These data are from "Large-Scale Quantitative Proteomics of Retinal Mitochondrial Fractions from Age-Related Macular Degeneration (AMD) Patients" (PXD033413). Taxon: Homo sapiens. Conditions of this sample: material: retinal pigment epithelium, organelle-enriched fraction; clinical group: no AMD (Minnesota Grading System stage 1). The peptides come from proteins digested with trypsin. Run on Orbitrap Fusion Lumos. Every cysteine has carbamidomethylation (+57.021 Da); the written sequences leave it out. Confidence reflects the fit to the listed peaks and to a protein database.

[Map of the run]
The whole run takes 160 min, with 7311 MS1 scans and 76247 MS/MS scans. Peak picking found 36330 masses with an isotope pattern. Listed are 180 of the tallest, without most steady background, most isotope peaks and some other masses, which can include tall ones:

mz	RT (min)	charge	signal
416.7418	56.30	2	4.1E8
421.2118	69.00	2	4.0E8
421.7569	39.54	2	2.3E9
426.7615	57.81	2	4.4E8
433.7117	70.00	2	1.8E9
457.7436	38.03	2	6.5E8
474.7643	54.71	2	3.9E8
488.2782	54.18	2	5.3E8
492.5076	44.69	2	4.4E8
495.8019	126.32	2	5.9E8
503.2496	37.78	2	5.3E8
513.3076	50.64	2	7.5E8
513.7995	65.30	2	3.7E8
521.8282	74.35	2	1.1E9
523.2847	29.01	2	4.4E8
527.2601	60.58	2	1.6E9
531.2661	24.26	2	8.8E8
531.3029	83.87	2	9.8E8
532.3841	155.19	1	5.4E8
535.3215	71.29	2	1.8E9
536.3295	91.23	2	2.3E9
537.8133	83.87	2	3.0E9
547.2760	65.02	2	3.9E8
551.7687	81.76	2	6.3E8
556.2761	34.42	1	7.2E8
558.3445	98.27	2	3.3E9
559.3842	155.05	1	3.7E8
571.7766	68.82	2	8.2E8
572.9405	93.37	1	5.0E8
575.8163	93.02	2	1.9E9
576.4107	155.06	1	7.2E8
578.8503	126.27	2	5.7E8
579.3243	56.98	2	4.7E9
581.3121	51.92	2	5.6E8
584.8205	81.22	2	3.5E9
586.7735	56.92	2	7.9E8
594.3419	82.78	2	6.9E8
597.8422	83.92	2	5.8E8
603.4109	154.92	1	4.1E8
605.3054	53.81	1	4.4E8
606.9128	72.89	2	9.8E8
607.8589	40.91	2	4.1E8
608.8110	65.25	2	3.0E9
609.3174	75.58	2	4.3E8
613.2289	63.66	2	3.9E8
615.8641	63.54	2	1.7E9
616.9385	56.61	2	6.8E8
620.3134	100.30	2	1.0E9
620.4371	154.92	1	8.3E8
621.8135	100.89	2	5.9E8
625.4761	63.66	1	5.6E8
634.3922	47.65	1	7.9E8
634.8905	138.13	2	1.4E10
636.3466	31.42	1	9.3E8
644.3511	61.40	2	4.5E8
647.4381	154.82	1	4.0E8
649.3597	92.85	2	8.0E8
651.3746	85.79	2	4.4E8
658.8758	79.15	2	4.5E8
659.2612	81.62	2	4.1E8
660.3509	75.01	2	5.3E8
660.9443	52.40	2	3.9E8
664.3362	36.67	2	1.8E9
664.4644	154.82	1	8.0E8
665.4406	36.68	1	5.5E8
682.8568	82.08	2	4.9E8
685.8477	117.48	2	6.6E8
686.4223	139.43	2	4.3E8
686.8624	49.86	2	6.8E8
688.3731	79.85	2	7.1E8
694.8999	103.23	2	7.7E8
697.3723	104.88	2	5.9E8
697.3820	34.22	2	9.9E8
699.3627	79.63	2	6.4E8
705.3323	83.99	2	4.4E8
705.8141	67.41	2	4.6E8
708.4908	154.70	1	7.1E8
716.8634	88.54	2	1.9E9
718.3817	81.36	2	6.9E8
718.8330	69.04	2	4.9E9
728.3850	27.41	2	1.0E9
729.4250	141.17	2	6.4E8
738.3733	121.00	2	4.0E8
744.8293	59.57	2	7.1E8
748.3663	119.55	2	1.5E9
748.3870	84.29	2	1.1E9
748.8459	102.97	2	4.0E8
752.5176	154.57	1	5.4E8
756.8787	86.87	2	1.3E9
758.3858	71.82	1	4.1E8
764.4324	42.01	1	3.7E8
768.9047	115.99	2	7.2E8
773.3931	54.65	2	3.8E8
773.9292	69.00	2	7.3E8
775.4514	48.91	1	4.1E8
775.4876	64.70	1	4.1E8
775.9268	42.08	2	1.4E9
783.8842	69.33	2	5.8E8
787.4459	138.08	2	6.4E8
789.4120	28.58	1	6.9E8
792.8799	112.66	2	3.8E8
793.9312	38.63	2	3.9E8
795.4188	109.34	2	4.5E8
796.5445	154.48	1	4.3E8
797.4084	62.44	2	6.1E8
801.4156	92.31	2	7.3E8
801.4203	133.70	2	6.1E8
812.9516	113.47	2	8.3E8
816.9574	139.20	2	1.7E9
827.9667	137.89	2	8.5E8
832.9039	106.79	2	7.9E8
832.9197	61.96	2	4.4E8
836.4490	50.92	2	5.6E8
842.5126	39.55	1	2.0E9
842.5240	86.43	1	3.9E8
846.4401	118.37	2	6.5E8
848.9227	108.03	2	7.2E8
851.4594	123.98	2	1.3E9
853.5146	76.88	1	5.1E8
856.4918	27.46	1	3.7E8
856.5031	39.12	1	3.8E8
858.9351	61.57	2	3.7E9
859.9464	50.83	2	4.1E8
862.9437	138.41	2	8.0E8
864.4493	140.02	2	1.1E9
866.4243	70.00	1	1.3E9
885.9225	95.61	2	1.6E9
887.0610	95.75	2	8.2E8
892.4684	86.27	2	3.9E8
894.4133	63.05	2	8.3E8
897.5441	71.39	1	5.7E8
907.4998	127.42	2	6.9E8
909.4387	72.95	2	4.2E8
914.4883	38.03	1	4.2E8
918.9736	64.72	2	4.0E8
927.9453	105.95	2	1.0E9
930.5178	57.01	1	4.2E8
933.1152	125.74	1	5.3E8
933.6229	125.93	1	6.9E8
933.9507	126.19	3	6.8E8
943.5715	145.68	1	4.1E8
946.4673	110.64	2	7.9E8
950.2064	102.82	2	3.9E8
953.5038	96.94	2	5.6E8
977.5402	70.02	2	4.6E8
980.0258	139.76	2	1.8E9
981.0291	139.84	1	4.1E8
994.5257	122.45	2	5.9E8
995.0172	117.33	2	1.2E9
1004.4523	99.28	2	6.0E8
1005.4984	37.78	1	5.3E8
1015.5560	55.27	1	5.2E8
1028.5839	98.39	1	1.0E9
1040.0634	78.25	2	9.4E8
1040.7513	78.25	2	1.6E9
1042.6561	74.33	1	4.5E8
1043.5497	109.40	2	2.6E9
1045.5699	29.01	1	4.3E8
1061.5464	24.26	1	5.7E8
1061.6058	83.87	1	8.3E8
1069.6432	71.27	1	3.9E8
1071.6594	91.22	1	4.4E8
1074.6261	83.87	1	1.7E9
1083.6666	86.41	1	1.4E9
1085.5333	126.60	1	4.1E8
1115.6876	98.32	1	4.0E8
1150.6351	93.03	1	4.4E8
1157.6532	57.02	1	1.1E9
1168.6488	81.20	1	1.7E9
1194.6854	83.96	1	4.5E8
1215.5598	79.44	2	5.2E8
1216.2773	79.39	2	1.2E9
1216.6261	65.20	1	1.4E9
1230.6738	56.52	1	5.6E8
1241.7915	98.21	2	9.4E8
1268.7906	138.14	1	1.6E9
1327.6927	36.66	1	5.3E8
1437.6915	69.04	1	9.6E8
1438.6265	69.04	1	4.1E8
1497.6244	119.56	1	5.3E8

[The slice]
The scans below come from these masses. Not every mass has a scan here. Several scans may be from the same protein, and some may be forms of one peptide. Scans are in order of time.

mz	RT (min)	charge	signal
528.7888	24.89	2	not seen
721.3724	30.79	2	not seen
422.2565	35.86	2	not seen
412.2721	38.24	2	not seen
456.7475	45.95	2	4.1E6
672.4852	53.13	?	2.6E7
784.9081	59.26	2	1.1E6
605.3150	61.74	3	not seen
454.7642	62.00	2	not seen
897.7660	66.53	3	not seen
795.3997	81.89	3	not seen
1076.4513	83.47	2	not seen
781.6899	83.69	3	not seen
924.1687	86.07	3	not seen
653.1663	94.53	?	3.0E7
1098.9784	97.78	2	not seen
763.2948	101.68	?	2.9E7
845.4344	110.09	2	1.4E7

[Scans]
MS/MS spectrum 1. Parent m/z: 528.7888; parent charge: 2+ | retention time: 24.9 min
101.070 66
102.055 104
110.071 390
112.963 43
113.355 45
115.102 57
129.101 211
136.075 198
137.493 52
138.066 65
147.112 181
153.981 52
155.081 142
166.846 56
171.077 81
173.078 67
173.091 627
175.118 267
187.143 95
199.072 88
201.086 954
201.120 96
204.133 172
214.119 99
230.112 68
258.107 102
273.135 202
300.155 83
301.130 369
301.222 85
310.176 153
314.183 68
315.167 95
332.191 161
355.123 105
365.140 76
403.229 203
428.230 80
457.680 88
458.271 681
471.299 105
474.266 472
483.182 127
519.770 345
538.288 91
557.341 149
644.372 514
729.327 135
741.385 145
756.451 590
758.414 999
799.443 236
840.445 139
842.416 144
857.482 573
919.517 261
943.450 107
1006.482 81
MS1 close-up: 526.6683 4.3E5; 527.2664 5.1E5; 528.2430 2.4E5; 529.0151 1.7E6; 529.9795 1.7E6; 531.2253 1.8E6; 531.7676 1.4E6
Peaks accounted for: imm. H (110.07); imm. Y (136.08); y1 (175.12); a2 (273.14); b2 (301.13); y4 (471.30); y6 (756.45); y7 (919.52)
Possible peptides:
  HYWVPAKR, probability 90%

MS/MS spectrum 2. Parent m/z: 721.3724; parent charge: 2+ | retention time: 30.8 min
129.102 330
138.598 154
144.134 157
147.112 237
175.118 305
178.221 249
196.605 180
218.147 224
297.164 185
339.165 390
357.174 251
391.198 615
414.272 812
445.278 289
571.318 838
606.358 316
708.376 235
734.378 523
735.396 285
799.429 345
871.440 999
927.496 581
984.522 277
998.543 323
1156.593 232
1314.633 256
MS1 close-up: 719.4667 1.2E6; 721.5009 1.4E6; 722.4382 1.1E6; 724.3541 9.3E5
Peaks accounted for: y1 (175.12); b5 (571.32); b6 (708.38); y6 (734.38); b7 (871.44); y8 (984.52)
Possible peptides:
  KAEELHYPLGER, probability 90%

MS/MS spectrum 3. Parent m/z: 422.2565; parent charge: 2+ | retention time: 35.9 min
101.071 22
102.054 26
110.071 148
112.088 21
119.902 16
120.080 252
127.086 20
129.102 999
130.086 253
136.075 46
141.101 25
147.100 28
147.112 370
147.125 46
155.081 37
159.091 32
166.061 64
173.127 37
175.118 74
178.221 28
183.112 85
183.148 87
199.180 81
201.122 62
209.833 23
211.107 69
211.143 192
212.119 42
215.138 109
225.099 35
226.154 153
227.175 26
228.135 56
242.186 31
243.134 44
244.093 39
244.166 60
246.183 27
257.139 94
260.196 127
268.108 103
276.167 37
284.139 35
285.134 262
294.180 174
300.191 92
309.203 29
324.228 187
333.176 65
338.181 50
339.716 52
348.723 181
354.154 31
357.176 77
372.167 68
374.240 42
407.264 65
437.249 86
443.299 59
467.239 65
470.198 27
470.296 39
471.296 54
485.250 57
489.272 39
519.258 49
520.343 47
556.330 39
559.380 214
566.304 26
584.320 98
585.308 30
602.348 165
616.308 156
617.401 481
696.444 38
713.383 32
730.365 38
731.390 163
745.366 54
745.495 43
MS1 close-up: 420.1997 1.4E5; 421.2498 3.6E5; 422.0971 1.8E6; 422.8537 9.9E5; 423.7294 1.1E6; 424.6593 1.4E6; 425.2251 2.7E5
Peaks accounted for: imm. H (110.07); imm. F (120.08); y1-H2O (129.10); y1-NH3 (130.09); y1 (147.11); y2-H2O (242.19); a2 (257.14); y2 (260.20); b2 (285.13); internal SLV (300.19); internal HSL (338.18); y6-H2O++ (339.72); y6++ (348.72); b3-H2O (354.15); b3 (372.17); internal HSLV (437.25); b4-H2O (467.24); b4 (485.25); y5 (559.38); b5-H2O (566.30); b5 (584.32); y6 (696.44)
Possible peptides:
  FHSLVLK, probability 99%

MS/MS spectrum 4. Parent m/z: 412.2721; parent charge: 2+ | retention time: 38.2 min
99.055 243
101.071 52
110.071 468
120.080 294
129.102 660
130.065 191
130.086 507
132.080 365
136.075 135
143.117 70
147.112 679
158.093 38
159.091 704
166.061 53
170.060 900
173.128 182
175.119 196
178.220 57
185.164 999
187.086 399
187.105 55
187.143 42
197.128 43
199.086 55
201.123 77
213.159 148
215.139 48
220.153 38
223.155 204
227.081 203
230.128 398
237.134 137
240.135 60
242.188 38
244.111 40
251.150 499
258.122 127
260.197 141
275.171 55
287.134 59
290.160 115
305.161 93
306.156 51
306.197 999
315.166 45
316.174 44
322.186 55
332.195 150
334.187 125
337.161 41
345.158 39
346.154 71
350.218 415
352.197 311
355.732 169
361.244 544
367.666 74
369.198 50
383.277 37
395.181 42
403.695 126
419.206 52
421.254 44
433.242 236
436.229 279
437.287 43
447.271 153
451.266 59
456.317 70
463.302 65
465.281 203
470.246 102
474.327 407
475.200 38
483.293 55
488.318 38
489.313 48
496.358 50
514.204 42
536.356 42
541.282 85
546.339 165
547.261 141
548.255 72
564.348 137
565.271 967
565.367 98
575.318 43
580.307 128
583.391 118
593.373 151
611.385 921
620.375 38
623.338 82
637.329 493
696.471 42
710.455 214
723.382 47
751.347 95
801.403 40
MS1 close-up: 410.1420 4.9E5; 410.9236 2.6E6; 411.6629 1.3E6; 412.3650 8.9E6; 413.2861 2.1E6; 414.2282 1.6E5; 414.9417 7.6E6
Peaks accounted for: imm. H (110.07); y1-H2O (129.10); y1-NH3 (130.09); y1 (147.11); a2 (185.16); b2 (213.16); y2-H2O (242.19); y2 (260.20); y5++ (306.20); internal HLT-H2O (334.19); b3 (350.22); internal HLT (352.20); y6++ (355.73); y3 (361.24); internal VHLT (451.27); y4-H2O (456.32); b4 (463.30); internal HLTL (465.28); y4 (474.33); a5 (536.36); b5-H2O (546.34); b5 (564.35); y5-H2O (593.37); y5 (611.39); y6 (710.46)
Possible peptides:
  LVHLTLK, probability 99%
Apparently also in the isolation window: WGFTGQK, charge 2, m/z 412.21; its peaks: y2 (275.17); y3 (332.20); y4 (433.24); y5 (580.31); y6 (637.33)

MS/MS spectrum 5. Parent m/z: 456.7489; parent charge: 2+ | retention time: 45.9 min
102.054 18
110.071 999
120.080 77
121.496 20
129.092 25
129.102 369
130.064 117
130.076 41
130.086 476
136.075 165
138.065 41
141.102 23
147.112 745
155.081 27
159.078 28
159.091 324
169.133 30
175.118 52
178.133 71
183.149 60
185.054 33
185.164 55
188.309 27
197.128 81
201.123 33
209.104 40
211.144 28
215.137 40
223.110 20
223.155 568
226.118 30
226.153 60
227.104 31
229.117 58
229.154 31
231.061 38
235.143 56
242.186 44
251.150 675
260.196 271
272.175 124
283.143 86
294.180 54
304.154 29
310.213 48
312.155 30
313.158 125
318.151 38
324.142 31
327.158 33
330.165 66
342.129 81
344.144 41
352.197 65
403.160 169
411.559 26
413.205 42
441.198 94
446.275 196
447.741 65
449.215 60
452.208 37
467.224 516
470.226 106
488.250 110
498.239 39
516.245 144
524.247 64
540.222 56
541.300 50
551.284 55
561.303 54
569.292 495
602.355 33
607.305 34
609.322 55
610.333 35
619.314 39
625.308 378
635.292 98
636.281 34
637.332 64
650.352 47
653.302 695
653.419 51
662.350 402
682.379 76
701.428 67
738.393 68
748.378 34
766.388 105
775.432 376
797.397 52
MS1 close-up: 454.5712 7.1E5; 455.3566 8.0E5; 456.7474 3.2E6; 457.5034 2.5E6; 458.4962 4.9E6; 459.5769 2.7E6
Peaks accounted for: imm. H (110.07); y1-H2O (129.10); y1-NH3 (130.09); y1 (147.11); imm. W (159.09); internal LT-H2O (197.13); internal LT (215.14); a2 (223.16); y2-H2O (242.19); b2 (251.15); y2 (260.20); internal LTD-H2O (312.16); b5-H2O++ (318.15); b5++ (327.16); internal LTD (330.17); b3 (352.20); internal TDW (403.16); y3 (446.28); parent-H2O++ (447.74); b4-H2O (449.22); b4 (467.22); internal LTDW (516.25); y4 (561.30); a5 (625.31); b5-H2O (635.29); b5 (653.30); y5 (662.35); a6 (738.39); b6-H2O (748.38); b6 (766.39); y6 (775.43)
Possible peptides:
  HLTDWIK, probability 99%

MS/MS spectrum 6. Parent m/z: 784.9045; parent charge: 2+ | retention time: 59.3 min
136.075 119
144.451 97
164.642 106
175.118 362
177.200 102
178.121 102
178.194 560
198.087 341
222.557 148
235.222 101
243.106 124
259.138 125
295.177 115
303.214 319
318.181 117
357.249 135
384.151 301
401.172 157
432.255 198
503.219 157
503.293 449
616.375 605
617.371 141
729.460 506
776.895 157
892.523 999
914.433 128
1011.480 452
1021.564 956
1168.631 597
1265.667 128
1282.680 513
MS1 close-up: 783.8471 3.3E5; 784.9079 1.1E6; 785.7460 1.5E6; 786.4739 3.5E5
Peaks accounted for: nothing assigned
Possible peptides: unidentified

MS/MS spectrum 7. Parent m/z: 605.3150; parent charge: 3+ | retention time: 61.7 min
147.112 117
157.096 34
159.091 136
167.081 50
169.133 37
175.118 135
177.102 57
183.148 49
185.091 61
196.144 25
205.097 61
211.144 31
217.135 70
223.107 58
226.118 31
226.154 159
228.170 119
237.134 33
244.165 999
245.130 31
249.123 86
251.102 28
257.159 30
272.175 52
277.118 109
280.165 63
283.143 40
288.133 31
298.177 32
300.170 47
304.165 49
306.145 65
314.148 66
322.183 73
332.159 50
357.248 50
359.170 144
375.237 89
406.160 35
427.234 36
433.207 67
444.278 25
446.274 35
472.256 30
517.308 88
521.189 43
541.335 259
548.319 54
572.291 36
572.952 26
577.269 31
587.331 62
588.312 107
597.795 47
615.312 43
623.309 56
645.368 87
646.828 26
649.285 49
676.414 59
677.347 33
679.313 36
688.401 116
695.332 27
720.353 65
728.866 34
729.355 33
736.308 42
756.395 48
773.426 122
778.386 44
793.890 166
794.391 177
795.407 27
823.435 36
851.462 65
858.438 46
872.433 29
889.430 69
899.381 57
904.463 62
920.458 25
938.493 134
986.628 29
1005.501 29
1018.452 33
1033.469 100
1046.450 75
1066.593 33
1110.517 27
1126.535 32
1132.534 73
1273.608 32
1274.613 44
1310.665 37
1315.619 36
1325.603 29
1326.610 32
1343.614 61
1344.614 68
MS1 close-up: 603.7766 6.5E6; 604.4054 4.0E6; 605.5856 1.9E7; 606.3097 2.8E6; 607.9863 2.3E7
Peaks accounted for: y1 (147.11); b2-NH3 (211.14); y2-H2O (226.15); b2 (228.17); y2 (244.17); internal PSI-H2O (280.17); internal PSI (298.18); internal FPS-H2O (314.15); internal FPS (332.16); y3 (357.25); b3 (375.24); internal FEE (406.16); y4 (444.28); internal FEED (521.19); y5 (541.34); y14+++ (572.29); b5-H2O (615.31); y11-H2O++ (646.83); y6 (688.40); y12++ (720.35); b12++ (729.36); y13++ (793.89); y13++ M+1 (794.39); y7 (851.46); b7-H2O (858.44); y8 (938.49); y9 (1066.59); b9 (1126.54); b10 (1273.61); b10 M+1 (1274.61); y11 (1310.67)
Possible peptides:
  VKFEEDKSYFPSIPK, probability 99%

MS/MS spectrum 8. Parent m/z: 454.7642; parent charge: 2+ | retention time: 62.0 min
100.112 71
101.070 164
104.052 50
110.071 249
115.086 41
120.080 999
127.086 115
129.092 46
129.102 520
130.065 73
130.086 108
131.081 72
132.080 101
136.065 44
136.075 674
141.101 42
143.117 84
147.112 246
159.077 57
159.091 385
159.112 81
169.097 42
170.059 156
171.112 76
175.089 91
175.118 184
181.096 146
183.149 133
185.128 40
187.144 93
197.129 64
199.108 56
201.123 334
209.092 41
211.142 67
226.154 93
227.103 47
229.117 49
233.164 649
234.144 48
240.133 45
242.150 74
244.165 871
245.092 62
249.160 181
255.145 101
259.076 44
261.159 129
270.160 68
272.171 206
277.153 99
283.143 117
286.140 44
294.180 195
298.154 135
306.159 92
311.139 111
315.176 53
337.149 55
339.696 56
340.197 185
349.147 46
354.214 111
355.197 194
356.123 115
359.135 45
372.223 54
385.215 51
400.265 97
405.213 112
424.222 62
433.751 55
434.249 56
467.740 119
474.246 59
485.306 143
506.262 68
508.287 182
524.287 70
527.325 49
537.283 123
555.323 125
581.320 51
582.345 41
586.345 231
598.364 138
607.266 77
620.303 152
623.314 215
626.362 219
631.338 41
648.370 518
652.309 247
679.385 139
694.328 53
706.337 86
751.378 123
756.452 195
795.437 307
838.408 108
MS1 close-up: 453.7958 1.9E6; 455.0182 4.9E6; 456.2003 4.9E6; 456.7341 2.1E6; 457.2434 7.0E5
Peaks accounted for: imm. Q (101.07); imm. F (120.08); y1-H2O (129.10); y1-NH3 (130.09); imm. Y (136.08); y1 (147.11); y2-H2O (226.15); a2 (233.16); y2 (244.17); b2 (261.16); y3-H2O (354.21); y3-NH3 (355.20); y3 (372.22); internal YLQ (405.21); b3 (424.22); y4 (485.31); y5-NH3 (631.34); y5 (648.37); y6 (795.44)
Possible peptides:
  LFYLQPK, probability 99%
Apparently also in the isolation window: ASVDGWFK, charge 2, m/z 455.23; its peaks: b2 (159.08); y2 (294.18); y4 (537.28); y5 (652.31); y6 (751.38); y7 (838.41)

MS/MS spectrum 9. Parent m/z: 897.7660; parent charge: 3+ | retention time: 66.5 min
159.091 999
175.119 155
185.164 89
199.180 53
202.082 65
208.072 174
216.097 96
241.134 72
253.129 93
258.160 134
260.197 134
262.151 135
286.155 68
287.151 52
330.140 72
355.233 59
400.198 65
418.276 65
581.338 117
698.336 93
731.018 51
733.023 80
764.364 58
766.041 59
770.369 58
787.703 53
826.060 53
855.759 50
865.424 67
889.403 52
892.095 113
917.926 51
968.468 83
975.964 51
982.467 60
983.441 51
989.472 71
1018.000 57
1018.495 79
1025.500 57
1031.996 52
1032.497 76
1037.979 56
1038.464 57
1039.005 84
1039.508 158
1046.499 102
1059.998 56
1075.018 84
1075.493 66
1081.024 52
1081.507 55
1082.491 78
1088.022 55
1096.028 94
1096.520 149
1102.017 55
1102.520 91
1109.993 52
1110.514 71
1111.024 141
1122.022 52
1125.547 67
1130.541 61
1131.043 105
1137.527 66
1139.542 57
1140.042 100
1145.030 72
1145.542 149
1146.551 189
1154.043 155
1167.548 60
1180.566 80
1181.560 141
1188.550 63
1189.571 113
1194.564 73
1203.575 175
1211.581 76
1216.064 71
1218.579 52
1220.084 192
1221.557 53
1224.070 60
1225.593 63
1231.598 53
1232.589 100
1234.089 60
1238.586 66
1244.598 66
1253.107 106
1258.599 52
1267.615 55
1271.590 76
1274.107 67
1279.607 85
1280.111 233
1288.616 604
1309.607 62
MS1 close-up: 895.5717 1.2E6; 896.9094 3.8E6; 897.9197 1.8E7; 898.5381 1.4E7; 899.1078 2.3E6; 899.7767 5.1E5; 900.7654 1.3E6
Peaks accounted for: nothing assigned
Possible peptides: no peptide assigned

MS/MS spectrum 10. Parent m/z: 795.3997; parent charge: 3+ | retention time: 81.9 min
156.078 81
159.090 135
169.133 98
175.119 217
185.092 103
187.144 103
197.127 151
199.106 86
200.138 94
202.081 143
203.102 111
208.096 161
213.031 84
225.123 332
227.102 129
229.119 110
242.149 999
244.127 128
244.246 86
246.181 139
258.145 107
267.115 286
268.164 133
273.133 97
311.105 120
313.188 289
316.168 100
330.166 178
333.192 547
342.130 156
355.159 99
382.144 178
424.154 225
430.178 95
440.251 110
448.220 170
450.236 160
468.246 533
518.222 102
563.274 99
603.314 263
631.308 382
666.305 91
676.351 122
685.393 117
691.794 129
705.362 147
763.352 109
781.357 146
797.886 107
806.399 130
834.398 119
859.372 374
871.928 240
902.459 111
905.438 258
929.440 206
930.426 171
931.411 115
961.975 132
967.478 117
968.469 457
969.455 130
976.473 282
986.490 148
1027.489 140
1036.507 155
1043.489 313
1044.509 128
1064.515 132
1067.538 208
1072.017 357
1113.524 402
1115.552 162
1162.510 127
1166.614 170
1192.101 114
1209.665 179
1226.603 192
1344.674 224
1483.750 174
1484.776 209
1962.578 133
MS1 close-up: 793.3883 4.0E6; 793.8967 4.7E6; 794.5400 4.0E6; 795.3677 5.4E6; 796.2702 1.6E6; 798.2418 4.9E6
Peaks accounted for: imm. W (159.09); b2-NH3 (225.12); b2 (242.15); internal SGI (258.15); b3 (313.19); y2-NH3 (316.17); internal TLD (330.17); y2 (333.19); y3 (448.22); y5 (705.36); y14-NH3++ (797.89); y14++ (806.40); y6 (834.40); y15++ (871.93); y7 (905.44); y16++ (929.44); y8 (976.47); b10-H2O (1027.49); y18++ (1036.51); y19++ (1072.02); y9 (1113.52); y10 (1226.60); y13 (1483.75)
Possible peptides:
  LQATLDMQSGIIHAAEEKDWK, probability 99%

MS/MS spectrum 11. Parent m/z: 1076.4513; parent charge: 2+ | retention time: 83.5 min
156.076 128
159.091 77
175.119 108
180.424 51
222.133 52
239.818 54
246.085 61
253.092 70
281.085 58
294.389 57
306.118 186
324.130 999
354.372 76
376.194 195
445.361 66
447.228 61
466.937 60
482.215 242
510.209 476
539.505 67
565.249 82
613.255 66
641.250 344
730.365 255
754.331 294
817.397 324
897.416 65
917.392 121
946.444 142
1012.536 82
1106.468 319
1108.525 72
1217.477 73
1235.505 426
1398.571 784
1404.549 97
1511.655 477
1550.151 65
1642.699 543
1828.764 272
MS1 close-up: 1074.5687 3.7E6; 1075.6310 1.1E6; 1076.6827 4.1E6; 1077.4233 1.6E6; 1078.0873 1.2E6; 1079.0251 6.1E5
Peaks accounted for: imm. W (159.09); y1 (175.12); internal DH (253.09); b3-H2O (306.12); b3 (324.13); y4 (376.19); y5 (447.23); a4 (482.22); b4 (510.21); a5 (613.26); b5 (641.25); y7 (730.37); b6 (754.33); y8 (817.40); b7 (917.39); y9 (946.44); y10 (1106.47); y11 (1235.51); y12 (1398.57); b11-H2O (1404.55); y13 (1511.66); y14 (1642.70); y15 (1828.76)
Possible peptides:
  ADHWMLYECESPWAGGSR, probability 99%

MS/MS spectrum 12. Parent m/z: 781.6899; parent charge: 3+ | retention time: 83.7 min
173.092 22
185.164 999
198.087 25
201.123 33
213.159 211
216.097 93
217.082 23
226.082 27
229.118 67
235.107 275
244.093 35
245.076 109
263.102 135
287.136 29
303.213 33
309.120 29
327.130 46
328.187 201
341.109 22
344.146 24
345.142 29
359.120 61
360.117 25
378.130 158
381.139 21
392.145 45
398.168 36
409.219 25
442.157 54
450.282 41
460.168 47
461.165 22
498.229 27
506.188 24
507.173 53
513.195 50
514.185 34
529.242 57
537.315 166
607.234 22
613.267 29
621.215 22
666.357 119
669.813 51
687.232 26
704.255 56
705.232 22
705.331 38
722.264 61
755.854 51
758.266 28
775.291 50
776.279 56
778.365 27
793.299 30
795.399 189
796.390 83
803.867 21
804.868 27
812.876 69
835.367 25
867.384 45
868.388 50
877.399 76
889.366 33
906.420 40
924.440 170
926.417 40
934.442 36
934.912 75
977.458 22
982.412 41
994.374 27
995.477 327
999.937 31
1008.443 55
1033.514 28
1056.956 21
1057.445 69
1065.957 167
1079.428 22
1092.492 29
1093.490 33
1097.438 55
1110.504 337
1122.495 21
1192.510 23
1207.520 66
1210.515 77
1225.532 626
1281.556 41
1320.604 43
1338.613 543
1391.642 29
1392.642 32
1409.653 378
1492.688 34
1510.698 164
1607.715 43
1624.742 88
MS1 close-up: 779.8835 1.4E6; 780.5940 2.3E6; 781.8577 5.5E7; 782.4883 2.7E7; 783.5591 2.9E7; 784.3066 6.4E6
Peaks accounted for: internal TA (173.09); a2 (185.16); internal NT-H2O (198.09); internal ID-CO (201.12); b2 (213.16); internal NT (216.10); internal ES (217.08); internal EN-H2O (226.08); internal ID (229.12); internal SF (235.11); internal EN (244.09); internal DE (245.08); internal DF (263.10); internal NTA (287.14); y2 (303.21); internal ENT-H2O (327.13); b3 (328.19); internal DEN-H2O (341.11); internal LDD (344.15); internal ENT (345.14); internal DEN (359.12); internal DFD (378.13); internal FDE (392.15); y3 (450.28); internal DENT (460.17); internal FDEN (506.19); internal DFDE (507.17); y4 (537.32); y10++ (613.27); y5 (666.36); y11++ (669.81); y12++ (705.33); y13++ (755.85); y6-NH3 (778.37); y6 (795.40); y14-H2O++ (803.87); y14++ (812.88); y15-H2O++ (868.39); y15++ (877.40); y7 (924.44); y16++ (934.91); y8 (995.48); y17-NH3++ (999.94); y17++ (1008.44); y18-H2O++ (1056.96); y18-NH3++ (1057.45); y18++ (1065.96); y9-H2O (1092.49); y9-H2O M+1 (1093.49); y9 (1110.50); y19++ (1122.50); y10-H2O (1207.52); y10 (1225.53); y11-H2O (1320.60); y11 (1338.61); y12-H2O (1391.64); y12-H2O M+1 (1392.64); y12 (1409.65); y13-H2O (1492.69); y13 (1510.70); y14-NH3 (1607.72); y14 (1624.74)
Possible peptides:
  VIDFDENTALDDAEEESFRK, probability 99%

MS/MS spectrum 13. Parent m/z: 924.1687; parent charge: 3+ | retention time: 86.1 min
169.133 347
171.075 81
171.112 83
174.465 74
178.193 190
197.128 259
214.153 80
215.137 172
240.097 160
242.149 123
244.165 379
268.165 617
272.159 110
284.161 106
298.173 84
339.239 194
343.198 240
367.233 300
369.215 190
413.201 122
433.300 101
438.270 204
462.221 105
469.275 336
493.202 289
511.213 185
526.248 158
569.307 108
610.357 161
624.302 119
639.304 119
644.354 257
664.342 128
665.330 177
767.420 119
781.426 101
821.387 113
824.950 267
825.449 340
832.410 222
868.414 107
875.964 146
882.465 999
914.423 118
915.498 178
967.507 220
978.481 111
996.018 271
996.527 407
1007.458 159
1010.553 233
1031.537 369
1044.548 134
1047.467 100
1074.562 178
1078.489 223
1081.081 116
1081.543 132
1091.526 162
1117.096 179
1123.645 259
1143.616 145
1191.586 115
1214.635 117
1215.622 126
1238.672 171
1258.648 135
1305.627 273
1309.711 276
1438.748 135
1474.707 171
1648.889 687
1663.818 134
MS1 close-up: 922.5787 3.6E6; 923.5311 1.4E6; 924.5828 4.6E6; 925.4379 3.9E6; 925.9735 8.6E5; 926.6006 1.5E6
Peaks accounted for: a3 (214.15); b3 (242.15); y2 (244.17); internal PVA (268.17); internal GIT (272.16); internal TPV (298.17); internal LKP (339.24); b4 (343.20); internal PVAV (367.23); internal GITP (369.22); internal PVAVA (438.27); y4 (469.28); internal PLEAD (526.25); b7 (610.36); internal PSQTPQ (639.30); y14-H2O++ (767.42); y15++ (824.95); y15++ M+1 (825.45); y8 (882.47); y18++ (967.51); y19++ (996.02); y19++ M+1 (996.53); y9 (1010.55); y20++ (1031.54); y21++ (1081.08); y10 (1123.65); y24++ (1214.64); y11 (1238.67); y12 (1309.71); y13 (1438.75); y15 (1648.89)
Possible peptides:
  AGITPVAVAGPSTPLEADLKPSQTPQPK, probability 99%

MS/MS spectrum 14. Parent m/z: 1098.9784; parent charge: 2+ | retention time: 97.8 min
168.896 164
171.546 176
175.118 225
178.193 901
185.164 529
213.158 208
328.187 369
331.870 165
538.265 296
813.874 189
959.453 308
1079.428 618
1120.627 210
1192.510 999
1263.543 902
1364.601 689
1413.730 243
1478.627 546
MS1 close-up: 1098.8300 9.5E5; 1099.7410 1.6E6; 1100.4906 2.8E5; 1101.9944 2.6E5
Peaks accounted for: y1 (175.12); a2 (185.16); b2 (213.16); b3 (328.19); y4 (538.27); y9 (1079.43); y10 (1192.51); y11 (1263.54); y12 (1364.60); y13 (1478.63)
Possible peptides:
  VIDFDENTALD(-h2o)DAEEESFR, probability 40%
  VIDFDENTALDD(-h2o)AEEESFR, probability 40%

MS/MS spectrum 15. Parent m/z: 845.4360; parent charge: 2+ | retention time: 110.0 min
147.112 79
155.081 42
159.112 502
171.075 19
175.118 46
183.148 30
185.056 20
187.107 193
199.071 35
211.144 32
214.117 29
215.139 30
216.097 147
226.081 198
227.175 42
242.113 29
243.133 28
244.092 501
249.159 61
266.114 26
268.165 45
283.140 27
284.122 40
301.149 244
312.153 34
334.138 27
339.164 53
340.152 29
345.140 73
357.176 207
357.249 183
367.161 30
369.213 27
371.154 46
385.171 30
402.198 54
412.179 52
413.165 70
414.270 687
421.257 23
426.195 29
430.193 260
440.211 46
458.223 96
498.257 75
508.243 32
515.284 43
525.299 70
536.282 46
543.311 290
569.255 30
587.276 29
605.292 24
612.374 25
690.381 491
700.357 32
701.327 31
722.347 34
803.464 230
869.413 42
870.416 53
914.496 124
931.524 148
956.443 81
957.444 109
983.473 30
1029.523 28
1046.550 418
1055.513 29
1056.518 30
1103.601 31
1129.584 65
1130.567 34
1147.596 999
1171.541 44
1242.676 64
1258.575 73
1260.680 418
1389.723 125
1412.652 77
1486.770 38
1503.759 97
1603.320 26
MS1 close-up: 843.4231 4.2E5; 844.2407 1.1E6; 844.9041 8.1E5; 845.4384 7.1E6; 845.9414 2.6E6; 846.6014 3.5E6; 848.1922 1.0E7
Peaks accounted for: y1 (147.11); internal GP (155.08); a2 (159.11); internal PL-CO (183.15); b2 (187.11); internal PL (211.14); internal VN (214.12); internal LT (215.14); internal NE-CO (216.10); internal NE-H2O (226.08); internal EL (243.13); internal NE (244.09); internal GPL (268.17); b3-H2O (283.14); b3-NH3 (284.12); b3 (301.15); internal FEG (334.14); internal NEL-H2O (339.16); internal TDQ (345.14); internal NEL (357.18); y3 (357.25); a4 (402.20); b4-H2O (412.18); b4-NH3 (413.17); y4 (414.27); b4 (430.19); internal NELT (458.22); y5-H2O (525.30); y5 (543.31); y6 (690.38); y7 (803.46); y8-NH3 (914.50); y8 (931.52); b9-NH3 (983.47); y9-NH3 (1029.52); y9 (1046.55); y10-H2O (1129.58); y10-NH3 (1130.57); y10 (1147.60); y11-H2O (1242.68); y11 (1260.68); y12 (1389.72); b13-H2O (1412.65); y13 (1503.76)
Possible peptides:
  SVNELTDQIFEGPLK, probability 99%

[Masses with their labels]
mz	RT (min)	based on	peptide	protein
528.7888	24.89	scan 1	HYWVPAKR	ACOT8
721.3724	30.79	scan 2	KAEELHYPLGER	RCN2
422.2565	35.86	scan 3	FHSLVLK	ABCD4
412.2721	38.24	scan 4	LVHLTLK	MYO7A
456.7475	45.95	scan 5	HLTDWIK	MYO7A
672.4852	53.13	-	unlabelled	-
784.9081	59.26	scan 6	unlabelled	-
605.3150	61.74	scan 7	VKFEEDKSYFPSIPK	MYO7A
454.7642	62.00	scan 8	LFYLQPK	ABCD4
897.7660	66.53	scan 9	unlabelled	-
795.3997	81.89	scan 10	LQATLDMQSGIIHAAEEKDWK	PSMD11
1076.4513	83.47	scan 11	ADHWMLYECESPWAGGSR	ACOT8
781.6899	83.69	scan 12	VIDFDENTALDDAEEESFRK	RCN2
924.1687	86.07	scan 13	AGITPVAVAGPSTPLEADLKPSQTPQPK	REEP6
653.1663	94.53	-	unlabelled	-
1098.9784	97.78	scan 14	VIDFDENTALD(-h2o)DAEEESFR (only a guess)	RCN2, if the peptide is right
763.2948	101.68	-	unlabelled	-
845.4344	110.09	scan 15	SVNELTDQIFEGPLK	MYO7A

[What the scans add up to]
- Scans 1 and 11: 2 peptides of Acyl-coenzyme A thioesterase 8 (ACOT8, O14734). These scans cover residues 46-53 and 267-284 of its 319 residues.
- Scans 2 and 12: 2 peptides of Reticulocalbin-2 (RCN2, Q14257). These scans cover residues 24-35 and 130-149 of its 317 residues. Scan 14 may belong here too.
- Scans 3 and 8: 2 peptides of Lysosomal cobalamin transporter ABCD4 (ABCD4, O14678). These scans cover residues 537-543 and 585-591 of its 606 residues.
- Scans 4, 5, 7 and 15: 4 peptides of Unconventional myosin-VIIa (MYO7A, Q13402). These scans cover residues 1111-1117, 1791-1805, 1968-1974 and 2044-2058 of its 2215 residues.